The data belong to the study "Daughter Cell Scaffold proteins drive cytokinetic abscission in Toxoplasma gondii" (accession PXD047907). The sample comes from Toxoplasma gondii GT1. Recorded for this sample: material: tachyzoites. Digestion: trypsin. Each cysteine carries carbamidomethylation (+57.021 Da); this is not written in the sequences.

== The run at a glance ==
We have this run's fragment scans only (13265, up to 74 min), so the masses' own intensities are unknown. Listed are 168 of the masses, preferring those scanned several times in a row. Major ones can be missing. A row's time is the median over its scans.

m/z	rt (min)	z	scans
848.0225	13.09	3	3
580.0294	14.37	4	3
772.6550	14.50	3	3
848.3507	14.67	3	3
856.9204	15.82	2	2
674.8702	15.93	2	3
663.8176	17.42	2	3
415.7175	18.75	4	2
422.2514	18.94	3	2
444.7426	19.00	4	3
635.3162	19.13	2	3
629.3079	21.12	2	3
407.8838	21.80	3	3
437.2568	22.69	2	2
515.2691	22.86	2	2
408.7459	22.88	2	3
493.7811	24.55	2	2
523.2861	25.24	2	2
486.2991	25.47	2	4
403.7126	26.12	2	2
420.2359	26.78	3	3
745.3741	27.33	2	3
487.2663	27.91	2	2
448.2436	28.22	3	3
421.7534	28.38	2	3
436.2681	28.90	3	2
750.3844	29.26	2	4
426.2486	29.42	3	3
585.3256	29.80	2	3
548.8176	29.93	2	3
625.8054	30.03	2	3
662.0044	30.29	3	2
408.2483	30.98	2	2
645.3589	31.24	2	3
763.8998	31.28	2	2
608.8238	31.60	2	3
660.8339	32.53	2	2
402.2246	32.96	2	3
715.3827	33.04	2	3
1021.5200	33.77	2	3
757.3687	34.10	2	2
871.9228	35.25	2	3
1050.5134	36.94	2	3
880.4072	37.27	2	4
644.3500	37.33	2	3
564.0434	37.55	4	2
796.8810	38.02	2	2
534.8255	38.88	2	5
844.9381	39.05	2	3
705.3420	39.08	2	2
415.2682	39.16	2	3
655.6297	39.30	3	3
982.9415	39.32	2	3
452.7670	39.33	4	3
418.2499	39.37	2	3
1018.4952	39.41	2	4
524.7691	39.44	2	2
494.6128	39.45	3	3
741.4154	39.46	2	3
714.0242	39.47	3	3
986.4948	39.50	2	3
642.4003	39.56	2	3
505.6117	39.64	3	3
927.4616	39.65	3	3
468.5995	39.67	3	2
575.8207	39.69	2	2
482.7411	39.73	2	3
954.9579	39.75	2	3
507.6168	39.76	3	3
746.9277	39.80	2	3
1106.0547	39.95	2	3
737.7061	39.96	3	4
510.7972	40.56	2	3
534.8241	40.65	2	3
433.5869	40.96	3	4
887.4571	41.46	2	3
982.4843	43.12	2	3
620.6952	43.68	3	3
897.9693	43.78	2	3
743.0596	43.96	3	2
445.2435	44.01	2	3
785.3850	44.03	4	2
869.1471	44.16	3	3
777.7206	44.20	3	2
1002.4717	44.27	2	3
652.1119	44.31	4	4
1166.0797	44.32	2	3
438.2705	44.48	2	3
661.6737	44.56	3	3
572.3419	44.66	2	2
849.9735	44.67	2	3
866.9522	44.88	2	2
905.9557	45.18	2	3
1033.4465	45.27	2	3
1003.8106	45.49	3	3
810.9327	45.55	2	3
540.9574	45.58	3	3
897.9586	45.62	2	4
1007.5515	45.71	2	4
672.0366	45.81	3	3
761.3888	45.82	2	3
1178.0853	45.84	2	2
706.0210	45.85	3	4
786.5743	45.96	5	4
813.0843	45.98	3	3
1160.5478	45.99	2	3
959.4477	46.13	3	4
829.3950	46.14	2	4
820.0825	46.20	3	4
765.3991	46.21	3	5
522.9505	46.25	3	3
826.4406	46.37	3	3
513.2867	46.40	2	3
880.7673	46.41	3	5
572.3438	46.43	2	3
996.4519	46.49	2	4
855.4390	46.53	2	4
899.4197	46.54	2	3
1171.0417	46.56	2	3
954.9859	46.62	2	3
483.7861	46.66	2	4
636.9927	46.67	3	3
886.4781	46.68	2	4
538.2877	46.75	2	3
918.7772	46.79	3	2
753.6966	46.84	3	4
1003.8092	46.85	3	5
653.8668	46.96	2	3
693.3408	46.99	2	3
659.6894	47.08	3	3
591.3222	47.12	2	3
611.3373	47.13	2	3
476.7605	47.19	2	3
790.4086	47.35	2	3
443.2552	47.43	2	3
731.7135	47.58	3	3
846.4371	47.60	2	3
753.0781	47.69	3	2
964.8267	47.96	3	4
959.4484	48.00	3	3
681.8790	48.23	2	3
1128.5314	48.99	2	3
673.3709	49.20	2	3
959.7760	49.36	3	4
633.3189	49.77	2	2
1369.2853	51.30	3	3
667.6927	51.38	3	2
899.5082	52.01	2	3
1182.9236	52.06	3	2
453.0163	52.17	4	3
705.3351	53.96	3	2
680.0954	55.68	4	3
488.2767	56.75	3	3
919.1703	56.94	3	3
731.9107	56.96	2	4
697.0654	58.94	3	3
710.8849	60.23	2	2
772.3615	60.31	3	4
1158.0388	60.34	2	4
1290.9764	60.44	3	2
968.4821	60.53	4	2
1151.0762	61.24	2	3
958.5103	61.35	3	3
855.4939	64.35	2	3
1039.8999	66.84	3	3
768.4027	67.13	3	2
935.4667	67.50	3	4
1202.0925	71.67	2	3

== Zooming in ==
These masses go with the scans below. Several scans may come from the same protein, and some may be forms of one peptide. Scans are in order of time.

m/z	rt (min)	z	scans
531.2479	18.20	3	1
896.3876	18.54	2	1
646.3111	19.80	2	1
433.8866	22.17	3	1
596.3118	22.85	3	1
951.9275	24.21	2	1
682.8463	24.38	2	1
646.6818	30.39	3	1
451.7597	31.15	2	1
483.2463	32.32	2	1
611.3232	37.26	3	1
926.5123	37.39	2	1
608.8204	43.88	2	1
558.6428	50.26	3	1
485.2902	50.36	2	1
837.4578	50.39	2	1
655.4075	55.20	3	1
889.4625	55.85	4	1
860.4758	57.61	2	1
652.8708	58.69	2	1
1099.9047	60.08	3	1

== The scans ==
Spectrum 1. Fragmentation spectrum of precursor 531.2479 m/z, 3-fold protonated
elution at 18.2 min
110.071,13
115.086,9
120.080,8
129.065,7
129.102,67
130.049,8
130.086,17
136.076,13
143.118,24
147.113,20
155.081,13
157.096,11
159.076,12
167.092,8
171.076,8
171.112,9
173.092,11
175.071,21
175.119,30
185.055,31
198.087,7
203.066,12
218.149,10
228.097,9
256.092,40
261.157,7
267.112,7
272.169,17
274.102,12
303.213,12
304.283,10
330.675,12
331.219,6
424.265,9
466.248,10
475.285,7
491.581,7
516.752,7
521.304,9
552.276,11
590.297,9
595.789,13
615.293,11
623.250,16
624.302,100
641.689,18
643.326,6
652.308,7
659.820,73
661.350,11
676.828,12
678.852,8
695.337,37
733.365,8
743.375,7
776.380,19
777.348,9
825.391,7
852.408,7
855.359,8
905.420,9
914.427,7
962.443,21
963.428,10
Peak annotations:
m/z 175.119: y1+ +R
m/z 331.219: y2+ +R
m/z 330.675: y5++ +EAE
m/z 516.752: y9++
m/z 552.276: y10++ +A
m/z 595.789: y11++ +S
m/z 624.302: y12++ +G
m/z 659.820: y13++ +A
m/z 695.337: y14++ +A
m/z 203.066: b2+ +DS
m/z 274.102: b3+ +A
m/z 914.427: y8-NH3+
m/z 615.293: y12-H2O++
m/z 185.055: b2-H2O+
m/z 256.092: b3-H2O+
m/z 175.071: a2+
m/z 129.065: AG internal
m/z 129.102: GV-CO internal
m/z 155.081: AT-H2O internal
m/z 157.096: GV internal
m/z 159.076: SA internal
m/z 173.092: AT internal
Sequences that fit:
- DSAAGSATGVDEAERR, probability 0.99

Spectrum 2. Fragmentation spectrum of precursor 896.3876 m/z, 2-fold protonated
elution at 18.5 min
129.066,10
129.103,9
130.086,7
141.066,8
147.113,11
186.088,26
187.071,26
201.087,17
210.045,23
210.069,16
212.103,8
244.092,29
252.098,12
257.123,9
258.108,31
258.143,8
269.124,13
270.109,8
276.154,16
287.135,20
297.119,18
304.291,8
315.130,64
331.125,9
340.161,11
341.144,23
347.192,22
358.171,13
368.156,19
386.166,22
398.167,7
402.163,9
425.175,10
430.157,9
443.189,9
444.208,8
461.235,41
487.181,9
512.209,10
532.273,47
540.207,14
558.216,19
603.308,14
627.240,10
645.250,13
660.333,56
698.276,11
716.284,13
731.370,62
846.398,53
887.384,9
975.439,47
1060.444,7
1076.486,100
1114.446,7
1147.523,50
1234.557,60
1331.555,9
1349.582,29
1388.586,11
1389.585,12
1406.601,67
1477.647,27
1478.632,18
Peak annotations:
m/z 147.113: y1+ +K
m/z 276.154: y2+ +E
m/z 347.192: y3+ +A
m/z 461.235: y4+ +N
m/z 532.273: y5+ +A
m/z 603.308: y6+ +A
m/z 660.333: y7+ +G
m/z 731.370: y8+ +A
m/z 846.398: y9+ +D
m/z 975.439: y10+ +E
m/z 1076.486: y11+ +T
m/z 1147.523: y12+ +A
m/z 1234.557: y13+ +S
m/z 1349.582: y14+ +D
m/z 1406.601: y15+ +G
m/z 1477.647: y16+ +A
m/z 129.066: b2+ +AG
m/z 186.088: b3+ +G
m/z 315.130: b4+ +E
m/z 386.166: b5+ +A
m/z 443.189: b6+ +G
m/z 558.216: b7+ +D
m/z 645.250: b8+ +S
m/z 716.284: b9+ +A
m/z 129.103: y1-H2O+
m/z 130.086: y1-NH3+
m/z 258.143: y2-H2O+
m/z 444.208: y4-NH3+
m/z 1388.586: y15-H2O+
m/z 1389.585: y15-NH3+
m/z 297.119: b4-H2O+
m/z 368.156: b5-H2O+
m/z 425.175: b6-H2O+
m/z 540.207: b7-H2O+
m/z 627.240: b8-H2O+
m/z 698.276: b9-H2O+
m/z 287.135: a4+
m/z 358.171: a5+
m/z 887.384: parent-H2O++
m/z 187.071: GE internal
m/z 201.087: EA internal
m/z 244.092: GGE internal
m/z 257.123: AAN internal
m/z 258.108: GEA internal
m/z 331.125: AGDS internal
Sequences that fit:
- AGGEAGDSATEDAGAANAEK, probability 0.99

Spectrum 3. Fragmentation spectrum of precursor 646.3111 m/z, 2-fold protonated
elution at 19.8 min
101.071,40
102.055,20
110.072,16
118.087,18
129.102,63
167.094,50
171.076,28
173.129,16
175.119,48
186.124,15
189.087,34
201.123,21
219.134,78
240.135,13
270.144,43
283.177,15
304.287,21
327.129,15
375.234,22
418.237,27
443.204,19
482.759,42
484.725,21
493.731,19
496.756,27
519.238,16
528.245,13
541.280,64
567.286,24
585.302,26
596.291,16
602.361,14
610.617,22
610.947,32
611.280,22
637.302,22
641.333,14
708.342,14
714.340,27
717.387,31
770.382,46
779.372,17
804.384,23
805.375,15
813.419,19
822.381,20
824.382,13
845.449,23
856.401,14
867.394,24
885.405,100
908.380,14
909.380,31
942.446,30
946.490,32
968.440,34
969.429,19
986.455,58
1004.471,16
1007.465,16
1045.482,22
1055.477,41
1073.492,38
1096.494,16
Peak annotations:
m/z 118.087: y1+ +V
m/z 219.134: y2+ +T
m/z 585.302: b5+
m/z 770.382: b7+ +GQ
m/z 885.405: b8+ +D
m/z 443.204: b8++
m/z 986.455: b9+ +T
m/z 493.731: b9++
m/z 1073.492: b10+ +S
m/z 201.123: y2-H2O+
m/z 567.286: b5-H2O+
m/z 867.394: b8-H2O+
m/z 968.440: b9-H2O+
m/z 969.429: b9-NH3+
m/z 484.725: b9-H2O++
m/z 1055.477: b10-H2O+
m/z 528.245: b10-H2O++
m/z 102.055: a1+
m/z 637.302: parent-H2O++
m/z 101.071: imm(Q)
Sequences that fit:
- ELRGEGQDTSTV, probability 0.99

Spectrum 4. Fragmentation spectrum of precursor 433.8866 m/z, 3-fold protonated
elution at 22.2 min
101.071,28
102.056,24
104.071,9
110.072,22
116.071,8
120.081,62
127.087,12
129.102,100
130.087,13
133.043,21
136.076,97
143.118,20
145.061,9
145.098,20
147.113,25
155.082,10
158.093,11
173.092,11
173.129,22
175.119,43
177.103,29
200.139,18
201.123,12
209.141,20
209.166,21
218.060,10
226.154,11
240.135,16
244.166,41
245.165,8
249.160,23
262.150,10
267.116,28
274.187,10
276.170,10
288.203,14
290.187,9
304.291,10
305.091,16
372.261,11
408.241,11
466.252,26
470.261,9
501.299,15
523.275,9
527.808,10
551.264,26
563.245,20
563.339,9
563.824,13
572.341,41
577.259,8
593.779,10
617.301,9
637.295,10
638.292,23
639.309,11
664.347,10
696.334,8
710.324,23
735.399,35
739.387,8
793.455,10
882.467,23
Peak annotations:
m/z 147.113: y1+ +K
m/z 244.166: y2+ +P
m/z 372.261: y3+ +K
m/z 501.299: y4+ +E
m/z 572.341: y5+ +A
m/z 735.399: y6+ +Y
m/z 882.467: y7+ +F
m/z 593.779: y10++ +SGC
m/z 201.123: b2+ +LS
m/z 129.102: y1-H2O+
m/z 130.087: y1-NH3+
m/z 226.154: y2-H2O+
m/z 240.135: b3-H2O+
m/z 173.129: a2+
m/z 305.091: SGC internal
m/z 102.056: imm(E)
m/z 120.081: imm(F)
m/z 133.043: imm(C(cam))
m/z 136.076: imm(Y)
Sequences that fit:
- LSGCFYAEKPK, probability 0.99

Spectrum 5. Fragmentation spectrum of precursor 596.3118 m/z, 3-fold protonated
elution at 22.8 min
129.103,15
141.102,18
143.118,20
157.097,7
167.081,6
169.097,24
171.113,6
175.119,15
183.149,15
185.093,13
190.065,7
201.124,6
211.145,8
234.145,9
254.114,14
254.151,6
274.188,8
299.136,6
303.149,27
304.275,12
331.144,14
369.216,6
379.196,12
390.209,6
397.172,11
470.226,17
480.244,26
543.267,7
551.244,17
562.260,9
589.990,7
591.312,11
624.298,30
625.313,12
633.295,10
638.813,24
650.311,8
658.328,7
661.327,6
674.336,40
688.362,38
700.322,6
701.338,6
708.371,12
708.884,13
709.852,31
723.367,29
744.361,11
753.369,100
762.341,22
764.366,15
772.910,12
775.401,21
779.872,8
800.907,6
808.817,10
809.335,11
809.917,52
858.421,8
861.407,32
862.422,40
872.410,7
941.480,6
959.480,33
Peak annotations:
m/z 175.119: y1+ +R
m/z 638.813: y13++
m/z 674.336: y14++ +A
m/z 709.852: y15++ +A
m/z 753.369: y16++ +S
m/z 809.917: y17++ +L
m/z 169.097: b2+ +AP
m/z 369.216: b4+ +LS
m/z 658.328: y6-NH3+
m/z 701.338: y15-NH3++
m/z 744.361: y16-H2O++
m/z 800.907: y17-H2O++
m/z 708.371: b9-H2O+
m/z 141.102: a2+
Sequences that fit:
- APLSAASGASVEATGEGRR, probability 0.90

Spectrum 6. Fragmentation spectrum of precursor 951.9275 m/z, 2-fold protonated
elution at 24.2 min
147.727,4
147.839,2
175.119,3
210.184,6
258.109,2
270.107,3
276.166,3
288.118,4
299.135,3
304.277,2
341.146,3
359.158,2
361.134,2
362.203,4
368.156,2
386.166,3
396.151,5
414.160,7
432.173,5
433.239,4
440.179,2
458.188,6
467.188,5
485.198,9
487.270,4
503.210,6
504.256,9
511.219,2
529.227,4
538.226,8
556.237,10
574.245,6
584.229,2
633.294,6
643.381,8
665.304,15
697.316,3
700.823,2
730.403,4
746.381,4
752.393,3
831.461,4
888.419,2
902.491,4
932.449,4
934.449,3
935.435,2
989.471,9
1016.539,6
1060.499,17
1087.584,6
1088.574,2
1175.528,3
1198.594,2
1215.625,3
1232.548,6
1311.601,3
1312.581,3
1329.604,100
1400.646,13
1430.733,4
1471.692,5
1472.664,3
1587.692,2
Peak annotations:
m/z 175.119: y1+ +R
m/z 504.256: y5+
m/z 633.294: y6+ +E
m/z 746.381: y7+ +I
m/z 932.449: y9+ +GE
m/z 989.471: y10+ +G
m/z 1060.499: y11+ +A
m/z 1175.528: y12+ +D
m/z 1232.548: y13+ +G
m/z 1329.604: y14+ +P
m/z 665.304: y14++
m/z 1400.646: y15+ +A
m/z 700.823: y15++
m/z 1471.692: y16+ +A
m/z 432.173: b5+
m/z 503.210: b6+ +A
m/z 574.245: b7+ +A
m/z 1311.601: y14-H2O+
m/z 1312.581: y14-NH3+
m/z 299.135: b4-H2O+
m/z 414.160: b5-H2O+
m/z 485.198: b6-H2O+
m/z 556.237: b7-H2O+
m/z 258.109: DAA internal
m/z 270.107: PGD internal
m/z 288.118: TDA internal
m/z 341.146: APGD internal
m/z 359.158: TDAA internal
m/z 361.134: GSTD internal
Sequences that fit:
- AGSTDAAPGDAGGEIEGANSR, probability 0.99

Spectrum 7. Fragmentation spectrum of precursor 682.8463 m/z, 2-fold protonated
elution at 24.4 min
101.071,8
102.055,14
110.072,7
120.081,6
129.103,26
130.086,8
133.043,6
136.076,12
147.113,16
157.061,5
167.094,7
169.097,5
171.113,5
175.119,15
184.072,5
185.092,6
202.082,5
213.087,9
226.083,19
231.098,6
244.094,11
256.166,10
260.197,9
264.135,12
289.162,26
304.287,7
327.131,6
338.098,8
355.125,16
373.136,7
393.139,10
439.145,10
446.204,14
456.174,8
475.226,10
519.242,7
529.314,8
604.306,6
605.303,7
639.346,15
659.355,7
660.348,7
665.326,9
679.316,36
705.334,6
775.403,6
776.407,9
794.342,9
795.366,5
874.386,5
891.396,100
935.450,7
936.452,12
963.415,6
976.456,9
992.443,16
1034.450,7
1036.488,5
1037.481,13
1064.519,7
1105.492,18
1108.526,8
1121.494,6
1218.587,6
Peak annotations: no assignments
Sequences that fit: no confident match

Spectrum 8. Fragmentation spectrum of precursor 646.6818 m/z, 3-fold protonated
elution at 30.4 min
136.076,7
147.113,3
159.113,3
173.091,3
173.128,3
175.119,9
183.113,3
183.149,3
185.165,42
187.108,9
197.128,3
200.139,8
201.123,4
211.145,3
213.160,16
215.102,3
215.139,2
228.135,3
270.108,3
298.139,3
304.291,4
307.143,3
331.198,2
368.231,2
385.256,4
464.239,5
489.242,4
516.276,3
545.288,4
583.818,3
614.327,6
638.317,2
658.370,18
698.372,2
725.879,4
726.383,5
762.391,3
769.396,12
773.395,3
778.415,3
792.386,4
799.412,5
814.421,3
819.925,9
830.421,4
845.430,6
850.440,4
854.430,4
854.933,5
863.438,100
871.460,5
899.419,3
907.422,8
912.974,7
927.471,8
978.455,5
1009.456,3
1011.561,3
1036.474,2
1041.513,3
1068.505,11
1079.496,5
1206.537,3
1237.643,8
Peak annotations:
m/z 175.119: y1+ +R
m/z 385.256: y3+ +PI
m/z 658.370: y5+ +IC
m/z 773.395: y6+ +D
m/z 830.421: y7+ +G
m/z 927.471: y8+ +P
m/z 464.239: y8++
m/z 1041.513: y9+ +N
m/z 1237.643: y11+ +PV
m/z 725.879: y13++ +GR
m/z 769.396: y14++ +S
m/z 819.925: y15++ +T
m/z 863.438: y16++ +S
m/z 912.974: y17++ +V
m/z 213.160: b2+ +LV
m/z 545.288: b6+
m/z 1011.561: b10+
m/z 368.231: y3-NH3+
m/z 854.430: y16-H2O++
m/z 854.933: y16-NH3++
m/z 185.165: a2+
m/z 159.113: VS-CO internal
m/z 183.149: PI-CO internal
m/z 187.108: VS internal
m/z 197.128: PV internal
m/z 211.145: PI internal
m/z 270.108: PGD internal
m/z 726.383: y13++ 13C
Sequences that fit:
- LVSTSGRPVNPGDICPIR, probability 0.99

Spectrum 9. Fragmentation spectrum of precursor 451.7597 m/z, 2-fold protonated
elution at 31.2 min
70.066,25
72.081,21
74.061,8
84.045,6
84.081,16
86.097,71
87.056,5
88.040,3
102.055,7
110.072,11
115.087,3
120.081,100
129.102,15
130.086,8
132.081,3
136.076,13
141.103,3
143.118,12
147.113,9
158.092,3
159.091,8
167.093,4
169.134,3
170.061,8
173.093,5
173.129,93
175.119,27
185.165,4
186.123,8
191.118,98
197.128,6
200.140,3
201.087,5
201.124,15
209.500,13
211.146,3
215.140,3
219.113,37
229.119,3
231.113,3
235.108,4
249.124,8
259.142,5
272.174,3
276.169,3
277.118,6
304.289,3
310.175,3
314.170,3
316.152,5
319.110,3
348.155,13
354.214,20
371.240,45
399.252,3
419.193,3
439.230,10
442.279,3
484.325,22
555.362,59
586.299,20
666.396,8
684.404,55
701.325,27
Peak annotations:
m/z 175.119: y1+ +R
m/z 371.240: y3+ +PV
m/z 484.325: y4+ +L
m/z 555.362: y5+ +A
m/z 684.404: y6+ +E
m/z 219.113: b2+ +AF
m/z 348.155: b3+ +E
m/z 419.193: b4+ +A
m/z 158.092: y1-NH3+
m/z 354.214: y3-NH3+
m/z 666.396: y6-H2O+
m/z 191.118: a2+
m/z 169.134: PV-CO internal
m/z 173.093: EA-CO internal
m/z 197.128: PV internal
m/z 201.087: EA internal
m/z 211.146: LP internal
m/z 249.124: FE-CO internal
m/z 277.118: FE internal
m/z 314.170: EAL internal
m/z 70.066: imm(P)
m/z 72.081: imm(V)
m/z 84.045: imm(E-H2O)
m/z 86.097: imm(L/I)
m/z 102.055: imm(E)
m/z 120.081: imm(F)
Sequences that fit:
- AFEALPVR, probability 0.99

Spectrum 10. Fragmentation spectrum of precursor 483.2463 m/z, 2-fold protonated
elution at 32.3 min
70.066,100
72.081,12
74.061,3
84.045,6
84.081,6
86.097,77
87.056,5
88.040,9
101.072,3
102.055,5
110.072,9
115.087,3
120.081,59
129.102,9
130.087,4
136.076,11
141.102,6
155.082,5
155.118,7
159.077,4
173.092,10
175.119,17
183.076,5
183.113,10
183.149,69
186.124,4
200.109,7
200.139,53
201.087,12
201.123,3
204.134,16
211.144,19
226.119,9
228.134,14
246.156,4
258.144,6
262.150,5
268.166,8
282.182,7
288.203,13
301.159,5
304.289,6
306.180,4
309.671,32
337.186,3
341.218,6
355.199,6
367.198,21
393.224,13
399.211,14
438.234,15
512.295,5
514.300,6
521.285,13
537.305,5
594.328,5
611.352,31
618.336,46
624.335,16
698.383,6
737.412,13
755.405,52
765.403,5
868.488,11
Peak annotations:
m/z 175.119: y1+ +R
m/z 246.156: y2+ +A
m/z 393.224: y3+ +F
m/z 521.285: y4+ +Q
m/z 618.336: y5+ +P
m/z 309.671: y5++
m/z 765.403: y6+ +F
m/z 201.087: b2+ +EA
m/z 301.159: y5-NH3++
m/z 183.076: b2-H2O+
m/z 102.055: a1+
m/z 173.092: a2+
m/z 70.066: imm(P)
m/z 84.045: imm(E-H2O)
m/z 101.072: imm(Q)
m/z 120.081: imm(F)
Sequences that fit:
- EAFPQFAR, probability 0.99

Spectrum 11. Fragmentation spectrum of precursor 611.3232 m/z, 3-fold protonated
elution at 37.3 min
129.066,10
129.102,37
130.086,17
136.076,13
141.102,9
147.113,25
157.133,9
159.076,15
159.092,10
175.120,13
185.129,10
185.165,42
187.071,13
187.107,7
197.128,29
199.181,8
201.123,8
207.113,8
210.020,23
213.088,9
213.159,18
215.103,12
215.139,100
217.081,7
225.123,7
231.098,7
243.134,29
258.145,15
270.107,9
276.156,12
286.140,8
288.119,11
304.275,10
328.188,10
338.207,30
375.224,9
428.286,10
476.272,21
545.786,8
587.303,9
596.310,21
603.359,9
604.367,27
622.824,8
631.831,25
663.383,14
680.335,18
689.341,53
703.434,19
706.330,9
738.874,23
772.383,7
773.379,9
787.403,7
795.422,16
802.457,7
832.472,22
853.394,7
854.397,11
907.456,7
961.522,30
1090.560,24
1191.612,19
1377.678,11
Peak annotations:
m/z 147.113: y1+ +K
m/z 276.156: y2+ +E
m/z 375.224: y3+ +V
m/z 476.272: y4+ +T
m/z 604.367: y5+ +K
m/z 703.434: y6+ +V
m/z 832.472: y7+ +E
m/z 961.522: y8+ +E
m/z 1090.560: y9+ +E
m/z 545.786: y9++
m/z 1191.612: y10+ +T
m/z 596.310: y10++
m/z 631.831: y11++ +A
m/z 1377.678: y12+ +D
m/z 689.341: y12++
m/z 738.874: y13++ +V
m/z 795.422: y14++ +L
m/z 243.134: b2+ +EI
m/z 129.102: y1-H2O+
m/z 130.086: y1-NH3+
m/z 258.145: y2-H2O+
m/z 587.303: y10-H2O++
m/z 622.824: y11-H2O++
m/z 680.335: y12-H2O++
m/z 225.123: b2-H2O+
m/z 338.207: b3-H2O+
m/z 215.139: a2+
m/z 159.076: DA-CO internal
m/z 185.165: LV-CO internal
m/z 187.071: DA internal
m/z 187.107: VD-CO internal
m/z 201.123: TV internal
m/z 213.088: TE-H2O internal
m/z 213.159: LV internal
m/z 215.103: VD internal
m/z 231.098: TE internal
m/z 270.107: DAT-H2O internal
m/z 286.140: VDA internal
m/z 288.119: DAT internal
m/z 328.188: LVD internal
m/z 428.286: VKTV internal
Sequences that fit:
- EILVDATEEEVKTVEK, probability 0.99

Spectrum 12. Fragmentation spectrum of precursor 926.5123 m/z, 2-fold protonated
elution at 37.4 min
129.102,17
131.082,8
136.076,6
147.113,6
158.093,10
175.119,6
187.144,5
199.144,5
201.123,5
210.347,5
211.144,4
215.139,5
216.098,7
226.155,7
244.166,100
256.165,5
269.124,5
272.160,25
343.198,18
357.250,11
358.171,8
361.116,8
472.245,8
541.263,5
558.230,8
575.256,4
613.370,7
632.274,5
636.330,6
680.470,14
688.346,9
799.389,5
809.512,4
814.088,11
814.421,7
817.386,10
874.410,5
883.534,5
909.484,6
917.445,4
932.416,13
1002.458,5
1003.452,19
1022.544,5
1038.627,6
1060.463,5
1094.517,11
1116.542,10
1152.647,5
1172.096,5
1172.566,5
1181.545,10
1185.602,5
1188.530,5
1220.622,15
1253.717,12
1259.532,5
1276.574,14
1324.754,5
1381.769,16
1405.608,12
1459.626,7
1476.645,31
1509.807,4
Peak annotations:
m/z 147.113: y1+ +K
m/z 244.166: y2+ +P
m/z 357.250: y3+ +L
m/z 680.470: y6+ +PLL
m/z 809.512: y7+ +E
m/z 1038.627: y9+ +TQ
m/z 1253.717: y11+ +TN
m/z 1324.754: y12+ +A
m/z 1381.769: y13+ +G
m/z 256.165: b3+ +AAL
m/z 343.198: b4+ +S
m/z 1172.566: b13+
m/z 129.102: y1-H2O+
m/z 226.155: y2-H2O+
m/z 216.098: SGA internal
m/z 272.160: ALS internal
Sequences that fit:
- AALSGAGATNTQEPLLLPK, probability 0.99

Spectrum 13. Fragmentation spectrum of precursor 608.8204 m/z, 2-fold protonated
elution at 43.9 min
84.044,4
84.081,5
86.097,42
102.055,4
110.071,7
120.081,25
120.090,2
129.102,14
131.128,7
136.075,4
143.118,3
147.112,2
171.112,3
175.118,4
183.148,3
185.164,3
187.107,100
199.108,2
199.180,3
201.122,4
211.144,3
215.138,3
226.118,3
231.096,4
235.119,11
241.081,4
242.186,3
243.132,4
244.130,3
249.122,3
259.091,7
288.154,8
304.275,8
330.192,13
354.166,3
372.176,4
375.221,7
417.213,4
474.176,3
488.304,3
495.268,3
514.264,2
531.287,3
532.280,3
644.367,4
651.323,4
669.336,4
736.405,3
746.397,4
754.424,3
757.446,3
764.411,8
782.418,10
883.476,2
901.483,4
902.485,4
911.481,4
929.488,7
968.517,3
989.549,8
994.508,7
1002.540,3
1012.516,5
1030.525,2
Peak annotations:
m/z 187.107: y2+ +PA
m/z 288.154: y3+ +T
m/z 235.119: b2+ +HP
m/z 495.268: b4+ +LF
m/z 669.336: b6+ +SS
m/z 782.418: b7+ +L
m/z 929.488: b8+ +F
m/z 1030.525: b9+ +T
m/z 417.213: y4-H2O+
m/z 330.192: b3-H2O+
m/z 651.323: b6-H2O+
m/z 764.411: b7-H2O+
m/z 911.481: b8-H2O+
m/z 1012.516: b9-H2O+
m/z 754.424: a7+
m/z 1002.540: a9+
m/z 171.112: TP-CO internal
m/z 183.148: PL-CO internal
m/z 199.108: TP internal
m/z 201.122: SL internal
m/z 211.144: PL internal
m/z 249.122: FT internal
m/z 86.097: imm(L/I)
m/z 110.071: imm(H)
m/z 120.081: imm(F)
Sequences that fit:
- HPLFSSLFTPA, probability 0.99

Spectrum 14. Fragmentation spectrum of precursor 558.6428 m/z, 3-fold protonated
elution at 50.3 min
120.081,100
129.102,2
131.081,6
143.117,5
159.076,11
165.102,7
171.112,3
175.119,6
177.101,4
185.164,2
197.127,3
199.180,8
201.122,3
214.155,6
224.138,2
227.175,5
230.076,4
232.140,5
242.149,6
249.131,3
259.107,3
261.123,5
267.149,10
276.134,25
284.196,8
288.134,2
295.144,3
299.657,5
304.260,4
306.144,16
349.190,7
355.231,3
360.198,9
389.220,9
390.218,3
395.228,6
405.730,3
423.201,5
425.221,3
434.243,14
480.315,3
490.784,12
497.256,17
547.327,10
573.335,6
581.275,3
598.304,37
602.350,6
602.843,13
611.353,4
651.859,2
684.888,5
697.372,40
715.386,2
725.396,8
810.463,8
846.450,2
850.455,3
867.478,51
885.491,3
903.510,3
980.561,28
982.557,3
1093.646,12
Peak annotations:
m/z 175.119: y1+ +R
m/z 232.140: y2+ +G
m/z 360.198: y3+ +Q
m/z 497.256: y4+ +H
m/z 249.131: y4++
m/z 598.304: y5+ +T
m/z 299.657: y5++
m/z 697.372: y6+ +V
m/z 349.190: y6++
m/z 810.463: y7+ +I
m/z 405.730: y7++
m/z 867.478: y8+ +G
m/z 434.243: y8++
m/z 980.561: y9+ +L
m/z 490.784: y9++
m/z 1093.646: y10+ +L
m/z 547.327: y10++
m/z 611.353: y11++ +Q
m/z 684.888: y12++ +F
m/z 159.076: b2+ +TG
m/z 306.144: b3+ +F
m/z 581.275: b5+ +FQ
m/z 850.455: y8-NH3+
m/z 602.350: y11-H2O++
m/z 602.843: y11-NH3++
m/z 288.134: b3-H2O+
m/z 846.450: b8-H2O+
m/z 131.081: a2+
m/z 143.117: LG-CO internal
m/z 171.112: LG internal
m/z 199.180: LL-CO internal
m/z 201.122: VT internal
m/z 214.155: QL-CO internal
m/z 227.175: LL internal
m/z 242.149: QL internal
m/z 267.149: FF-CO internal
m/z 276.134: FQ internal
m/z 284.196: LLG internal
m/z 295.144: FF internal
m/z 355.231: QLL internal
m/z 389.220: FQL internal
m/z 423.201: FFQ internal
m/z 120.081: imm(F)
Sequences that fit:
- TGFFQLLGIVTHQGR, probability 0.99

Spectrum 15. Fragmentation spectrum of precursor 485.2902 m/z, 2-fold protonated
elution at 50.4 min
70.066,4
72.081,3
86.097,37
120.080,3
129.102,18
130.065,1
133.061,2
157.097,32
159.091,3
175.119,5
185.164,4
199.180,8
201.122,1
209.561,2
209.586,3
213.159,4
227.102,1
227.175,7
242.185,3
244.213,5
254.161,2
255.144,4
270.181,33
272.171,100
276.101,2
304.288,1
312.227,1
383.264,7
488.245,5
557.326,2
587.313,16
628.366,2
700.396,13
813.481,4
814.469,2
Peak annotations:
m/z 175.119: y1+ +R
m/z 272.171: y2+ +P
m/z 587.313: y5+ +SDL
m/z 700.396: y6+ +I
m/z 270.181: b3+ +GLV
m/z 383.264: b4+ +I
m/z 254.161: y2-H2O+
m/z 255.144: y2-NH3+
m/z 242.185: a3+
m/z 185.164: LV-CO internal
m/z 201.122: IS internal
m/z 213.159: LV internal
m/z 70.066: imm(P)
m/z 72.081: imm(V)
m/z 86.097: imm(L/I)
Sequences that fit:
- GLVISDLPR, probability 0.35
- GVLISDLPR, probability 0.20
- something unlisted, probability 0.45
Two adjacent residues could be the other way round.

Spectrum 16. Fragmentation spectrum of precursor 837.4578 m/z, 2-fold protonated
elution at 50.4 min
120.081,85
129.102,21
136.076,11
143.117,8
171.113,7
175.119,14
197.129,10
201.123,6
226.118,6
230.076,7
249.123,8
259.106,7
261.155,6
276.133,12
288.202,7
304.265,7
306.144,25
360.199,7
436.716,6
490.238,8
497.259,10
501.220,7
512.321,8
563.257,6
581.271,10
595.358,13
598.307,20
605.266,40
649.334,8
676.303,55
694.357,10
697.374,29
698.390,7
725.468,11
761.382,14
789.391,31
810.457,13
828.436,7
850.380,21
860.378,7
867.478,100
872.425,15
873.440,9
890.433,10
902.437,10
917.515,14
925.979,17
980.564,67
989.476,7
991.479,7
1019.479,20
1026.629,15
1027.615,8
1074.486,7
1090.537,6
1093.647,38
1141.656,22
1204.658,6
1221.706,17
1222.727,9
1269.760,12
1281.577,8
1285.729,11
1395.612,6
The same neutral mass as scan 14, at another charge and at about the same time. The peaks in common include scan 14's y3+, y4+, y5+, y6+, y7+, y8+, y9+ and y10+.
Peak annotations:
m/z 175.119: y1+ +R
m/z 360.199: y3+ +QG
m/z 497.259: y4+ +H
m/z 598.307: y5+ +T
m/z 697.374: y6+ +V
m/z 810.457: y7+ +I
m/z 867.478: y8+ +G
m/z 980.564: y9+ +L
m/z 1093.647: y10+ +L
m/z 1221.706: y11+ +Q
m/z 306.144: b3+ +TGF
m/z 581.271: b5+ +FQ
m/z 694.357: b6+ +L
m/z 563.257: b5-H2O+
m/z 143.117: LG-CO internal
m/z 171.113: LG internal
m/z 201.123: VT internal
m/z 276.133: FQ internal
m/z 120.081: imm(F)
Sequences that fit:
- TGFFQLLGIVTHQGR, probability 0.99

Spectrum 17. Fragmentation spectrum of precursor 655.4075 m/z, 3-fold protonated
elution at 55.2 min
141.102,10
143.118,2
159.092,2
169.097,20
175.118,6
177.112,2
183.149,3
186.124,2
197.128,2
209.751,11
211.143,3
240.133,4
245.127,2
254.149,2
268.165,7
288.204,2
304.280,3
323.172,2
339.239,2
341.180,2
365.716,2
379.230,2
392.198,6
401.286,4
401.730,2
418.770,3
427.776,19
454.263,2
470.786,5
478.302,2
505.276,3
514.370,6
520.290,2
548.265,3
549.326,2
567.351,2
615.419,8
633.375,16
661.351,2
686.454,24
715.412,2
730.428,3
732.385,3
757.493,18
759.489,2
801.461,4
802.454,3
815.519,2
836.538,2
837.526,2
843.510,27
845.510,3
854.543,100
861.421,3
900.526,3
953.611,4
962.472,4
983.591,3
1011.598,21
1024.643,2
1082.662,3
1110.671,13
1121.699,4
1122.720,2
Peak annotations:
m/z 175.118: y1+ +R
m/z 288.204: y2+ +L
m/z 401.286: y3+ +L
m/z 514.370: y4+ +L
m/z 615.419: y5+ +T
m/z 686.454: y6+ +A
m/z 757.493: y7+ +A
m/z 854.543: y8+ +P
m/z 427.776: y8++
m/z 953.611: y9+ +V
m/z 1024.643: y10+ +A
m/z 1121.699: y11+ +P
m/z 520.290: b4+
m/z 633.375: b5+ +L
m/z 730.428: b6+ +P
m/z 365.716: b6++
m/z 843.510: b7+ +L
m/z 470.786: b8++ +P
m/z 1011.598: b9+ +A
m/z 1110.671: b10+ +V
m/z 836.538: y8-H2O+
m/z 418.770: y8-H2O++
m/z 815.519: a7+
m/z 141.102: PA-CO internal
m/z 169.097: PA internal
m/z 183.149: LP-CO internal
m/z 197.128: VP internal
m/z 211.143: LP internal
m/z 240.133: PAA internal
m/z 245.127: PF internal
m/z 268.165: PAV internal
m/z 341.180: PAAT internal
m/z 379.230: PLPA internal
m/z 392.198: PFF internal
m/z 454.263: PAATL internal
m/z 478.302: PLPAV internal
m/z 505.276: PFFL internal
m/z 567.351: PAATLL internal
m/z 715.412: PFFLPL internal
Sequences that fit:
- KPFFLPLPAVPAATLLLR, probability 0.99

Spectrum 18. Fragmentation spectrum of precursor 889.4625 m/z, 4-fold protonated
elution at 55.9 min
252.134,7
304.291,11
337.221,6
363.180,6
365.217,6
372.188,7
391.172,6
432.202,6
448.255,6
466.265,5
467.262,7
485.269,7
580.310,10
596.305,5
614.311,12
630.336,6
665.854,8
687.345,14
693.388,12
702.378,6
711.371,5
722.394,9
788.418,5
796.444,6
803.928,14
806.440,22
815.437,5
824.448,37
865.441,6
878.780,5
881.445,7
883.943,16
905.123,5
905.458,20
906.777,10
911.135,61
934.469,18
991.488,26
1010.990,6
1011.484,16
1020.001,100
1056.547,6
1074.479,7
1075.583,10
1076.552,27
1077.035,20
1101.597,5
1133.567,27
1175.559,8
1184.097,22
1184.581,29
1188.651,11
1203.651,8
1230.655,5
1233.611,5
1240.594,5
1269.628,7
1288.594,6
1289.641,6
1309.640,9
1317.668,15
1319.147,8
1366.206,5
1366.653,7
Peak annotations:
m/z 432.202: y3+ +PCR
m/z 630.336: y10++
m/z 665.854: y11++ +A
m/z 722.394: y12++ +L
m/z 803.928: y13++ +Y
m/z 883.943: y14++ +C
m/z 934.469: y15++ +T
m/z 991.488: y16++ +N
m/z 1020.001: y17++ +G
m/z 1076.552: y18++ +L
m/z 1133.567: y19++ +N
m/z 1184.097: y20++ +T
m/z 1317.668: y23++ +PGI
m/z 878.780: y23+++
m/z 1366.206: y24++ +P
m/z 911.135: y24+++
m/z 372.188: b3+ +EKN
m/z 485.269: b4+ +I
m/z 614.311: b5+ +E
m/z 711.371: b6+ +P
m/z 824.448: b7+ +L
m/z 1075.583: b10+ +PPG
m/z 1188.651: b11+ +I
m/z 702.378: b13++ +TN
m/z 1056.547: y8-NH3+
m/z 1010.990: y17-H2O++
m/z 1011.484: y17-NH3++
m/z 1175.559: y20-NH3++
m/z 467.262: b4-H2O+
m/z 596.305: b5-H2O+
m/z 806.440: b7-H2O+
m/z 1289.641: b24-NH3++
m/z 252.134: PPG internal
m/z 365.217: LPPG internal
m/z 466.265: PPGIT internal
m/z 580.310: PPGITN internal
Sequences that fit:
- EKNIEPLPPGITNLGNTCYLASVLQMLRPCR, probability 0.99

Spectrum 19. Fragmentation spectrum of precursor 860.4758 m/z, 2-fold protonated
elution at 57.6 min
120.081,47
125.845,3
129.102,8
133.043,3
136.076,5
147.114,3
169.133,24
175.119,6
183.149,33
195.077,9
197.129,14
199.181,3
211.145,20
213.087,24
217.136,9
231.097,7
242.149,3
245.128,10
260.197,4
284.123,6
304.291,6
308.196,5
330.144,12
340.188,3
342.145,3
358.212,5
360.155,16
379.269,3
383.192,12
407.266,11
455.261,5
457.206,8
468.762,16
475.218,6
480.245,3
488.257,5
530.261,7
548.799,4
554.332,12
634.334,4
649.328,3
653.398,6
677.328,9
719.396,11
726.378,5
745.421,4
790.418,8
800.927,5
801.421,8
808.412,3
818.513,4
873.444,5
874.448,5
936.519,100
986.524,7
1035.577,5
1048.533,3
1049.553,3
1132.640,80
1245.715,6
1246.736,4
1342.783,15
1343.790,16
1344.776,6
Peak annotations:
m/z 147.114: y1+ +K
m/z 260.197: y2+ +L
m/z 407.266: y3+ +F
m/z 554.332: y4+ +F
m/z 653.398: y5+ +V
m/z 936.519: y8+ +PGE
m/z 468.762: y8++
m/z 1035.577: y9+ +V
m/z 1132.640: y10+ +P
m/z 1245.715: y11+ +L
m/z 1342.783: y12+ +P
m/z 745.421: y13++ +F
m/z 231.097: b2+ +ET
m/z 475.218: b4+ +FP
m/z 129.102: y1-H2O+
m/z 213.087: b2-H2O+
m/z 360.155: b3-H2O+
m/z 457.206: b4-H2O+
m/z 169.133: PV-CO internal
m/z 183.149: PL-CO internal
m/z 197.129: PV internal
m/z 211.145: PL internal
m/z 245.128: FP internal
m/z 284.123: PGE internal
m/z 308.196: PLP internal
m/z 358.212: FPL internal
m/z 383.192: VPGE internal
m/z 455.261: FPLP internal
m/z 480.245: PVPGE internal
m/z 530.261: PGEVF internal
m/z 677.328: PGEVFF internal
m/z 120.081: imm(F)
m/z 1343.790: y12+ 13C
Sequences that fit:
- ETFPLPVPGEVFFLK, probability 0.99

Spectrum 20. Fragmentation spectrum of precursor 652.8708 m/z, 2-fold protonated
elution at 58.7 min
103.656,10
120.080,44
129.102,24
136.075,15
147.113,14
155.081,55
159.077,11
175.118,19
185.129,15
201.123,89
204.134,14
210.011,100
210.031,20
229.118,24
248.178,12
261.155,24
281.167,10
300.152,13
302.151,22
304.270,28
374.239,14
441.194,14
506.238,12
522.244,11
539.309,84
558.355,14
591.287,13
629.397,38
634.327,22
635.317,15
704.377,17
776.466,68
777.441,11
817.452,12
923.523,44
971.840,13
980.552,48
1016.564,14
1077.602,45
Peak annotations:
m/z 147.113: y1+ +K
m/z 204.134: y2+ +G
m/z 261.155: y3+ +G
m/z 374.239: y4+ +L
m/z 558.355: y6+ +AL
m/z 629.397: y7+ +A
m/z 776.466: y8+ +F
m/z 923.523: y9+ +F
m/z 980.552: y10+ +G
m/z 1077.602: y11+ +P
m/z 539.309: y11++
m/z 129.102: y1-H2O+
m/z 155.081: PG internal
m/z 185.129: AL internal
m/z 302.151: PGF internal
m/z 591.287: PGFFAA internal
m/z 120.080: imm(F)
Sequences that fit:
- GGLPGFFAALLGGK, probability 0.99

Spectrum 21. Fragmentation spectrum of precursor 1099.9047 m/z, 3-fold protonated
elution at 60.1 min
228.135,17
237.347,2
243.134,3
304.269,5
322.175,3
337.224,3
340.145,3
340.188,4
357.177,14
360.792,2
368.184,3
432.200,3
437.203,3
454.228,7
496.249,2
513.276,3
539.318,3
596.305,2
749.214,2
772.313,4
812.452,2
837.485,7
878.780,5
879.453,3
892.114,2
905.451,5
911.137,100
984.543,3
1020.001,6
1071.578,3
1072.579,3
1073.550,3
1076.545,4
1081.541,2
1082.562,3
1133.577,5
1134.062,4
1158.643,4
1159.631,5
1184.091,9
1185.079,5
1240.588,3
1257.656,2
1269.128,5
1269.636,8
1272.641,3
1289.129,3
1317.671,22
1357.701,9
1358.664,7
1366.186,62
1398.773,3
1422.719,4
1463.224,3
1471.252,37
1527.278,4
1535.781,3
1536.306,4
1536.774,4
Relative to scan 18, this peptide measures about 257.13 Da lighter. The peaks in common include scan 18's y3+, y17++, y18++, y19++, y20++, y23++ and y24++. Shifted by that mass: that scan's b4+ to 228.135 (b2+ here), b5+ to 357.177 (b3+ here).
Peak annotations:
m/z 432.200: y3+ +PCR
m/z 1073.550: y8+
m/z 1020.001: y17++
m/z 1076.545: y18++ +L
m/z 1133.577: y19++ +N
m/z 1184.091: y20++ +T
m/z 1269.128: y22++ +GI
m/z 1317.671: y23++ +P
m/z 1366.186: y24++ +P
m/z 1422.719: y25++ +L
m/z 1471.252: y26++ +P
m/z 1535.781: y27++ +E
m/z 228.135: b2+ +NI
m/z 357.177: b3+ +E
m/z 454.228: b4+ +P
m/z 1357.701: y24-NH3++
m/z 1527.278: y27-NH3++
m/z 340.145: b3-NH3+
m/z 437.203: b4-NH3+
m/z 243.134: IE internal
m/z 322.175: IEP-H2O internal
m/z 340.188: IEP internal
m/z 1269.636: y22++ 13C
Sequences that fit:
- NIEPLPPGITNLGNTCYLASVLQMLRPCR, probability 0.90

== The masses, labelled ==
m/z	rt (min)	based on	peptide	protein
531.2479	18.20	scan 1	DSAAGSATGVDEAERR	Transmembrane protein (S7UU25)
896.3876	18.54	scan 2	AGGEAGDSATEDAGAANAEK	WD domain, G-beta repeat-containing protein (S7UMW1)
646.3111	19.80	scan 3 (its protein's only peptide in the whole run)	ELRGEGQDTSTV	Uroporphyrinogen decarboxylase (S7UQ73) (rests on one peptide)
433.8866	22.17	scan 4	LSGCFYAEKPK	Dipeptidyl peptidase 1 (S7UPV8)
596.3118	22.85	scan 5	APLSAASGASVEATGEGRR	WD domain, G-beta repeat-containing protein (S7UMW1)
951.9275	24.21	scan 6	AGSTDAAPGDAGGEIEGANSR	WD domain, G-beta repeat-containing protein (S7UMW1)
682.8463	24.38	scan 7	unlabelled	-
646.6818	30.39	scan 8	LVSTSGRPVNPGDICPIR	WD domain, G-beta repeat-containing protein (S7UMW1)
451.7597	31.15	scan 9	AFEALPVR	Ubiquitin carboxyl-terminal hydrolase (A0A125YG09)
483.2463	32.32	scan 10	EAFPQFAR	Ubiquitin carboxyl-terminal hydrolase (A0A125YG09)
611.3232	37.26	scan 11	EILVDATEEEVKTVEK	Ubiquitin carboxyl-terminal hydrolase (A0A125YG09)
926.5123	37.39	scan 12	AALSGAGATNTQEPLLLPK	Dipeptidyl peptidase 1 (S7UPV8)
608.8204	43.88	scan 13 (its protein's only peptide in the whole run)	HPLFSSLFTPA	Replication factor a protein 3 protein (S7VZT0) (rests on one peptide)
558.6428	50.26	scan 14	TGFFQLLGIVTHQGR	Ubiquitin carboxyl-terminal hydrolase (A0A125YG09)
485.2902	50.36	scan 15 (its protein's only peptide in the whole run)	GLVISDLPR (only a guess)	DNA-directed RNA polymerase (S7V0R3), if the peptide is right (rests on one peptide)
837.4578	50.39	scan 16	TGFFQLLGIVTHQGR	Ubiquitin carboxyl-terminal hydrolase (A0A125YG09)
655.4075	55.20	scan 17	KPFFLPLPAVPAATLLLR	WD domain, G-beta repeat-containing protein (S7UMW1)
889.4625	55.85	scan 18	EKNIEPLPPGITNLGNTCYLASVLQMLRPCR	Ubiquitin carboxyl-terminal hydrolase (A0A125YG09)
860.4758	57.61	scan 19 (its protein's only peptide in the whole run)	ETFPLPVPGEVFFLK	Putative arabinogalactan protein (S7VW75) (rests on one peptide)
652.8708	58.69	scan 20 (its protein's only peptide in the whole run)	GGLPGFFAALLGGK	1,4-alpha-glucan branching enzyme (S7V0V2) (rests on one peptide)
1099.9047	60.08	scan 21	NIEPLPPGITNLGNTCYLASVLQMLRPCR	Ubiquitin carboxyl-terminal hydrolase (A0A125YG09)

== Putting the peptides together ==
- Scans 2, 5, 6, 8 and 17: 5 peptides of WD domain, G-beta repeat-containing protein (TGGT1_254480, S7UMW1). These scans cover residues 4-21, 137-156, 386-404, 472-492 and 638-655 of its 816 residues.
- Scans 4 and 12: 2 peptides of Dipeptidyl peptidase 1 (TGGT1_289620, S7UPV8). These scans cover residues 209-219 and 399-417 of its 733 residues.
- Scans 9, 10, 11, 14, 16, 18 and 21: 6 peptides of Ubiquitin carboxyl-terminal hydrolase (TGGT1_311090, A0A125YG09). These scans cover residues 106-136, 199-206, 247-254, 464-478 and 569-584 of its 607 residues.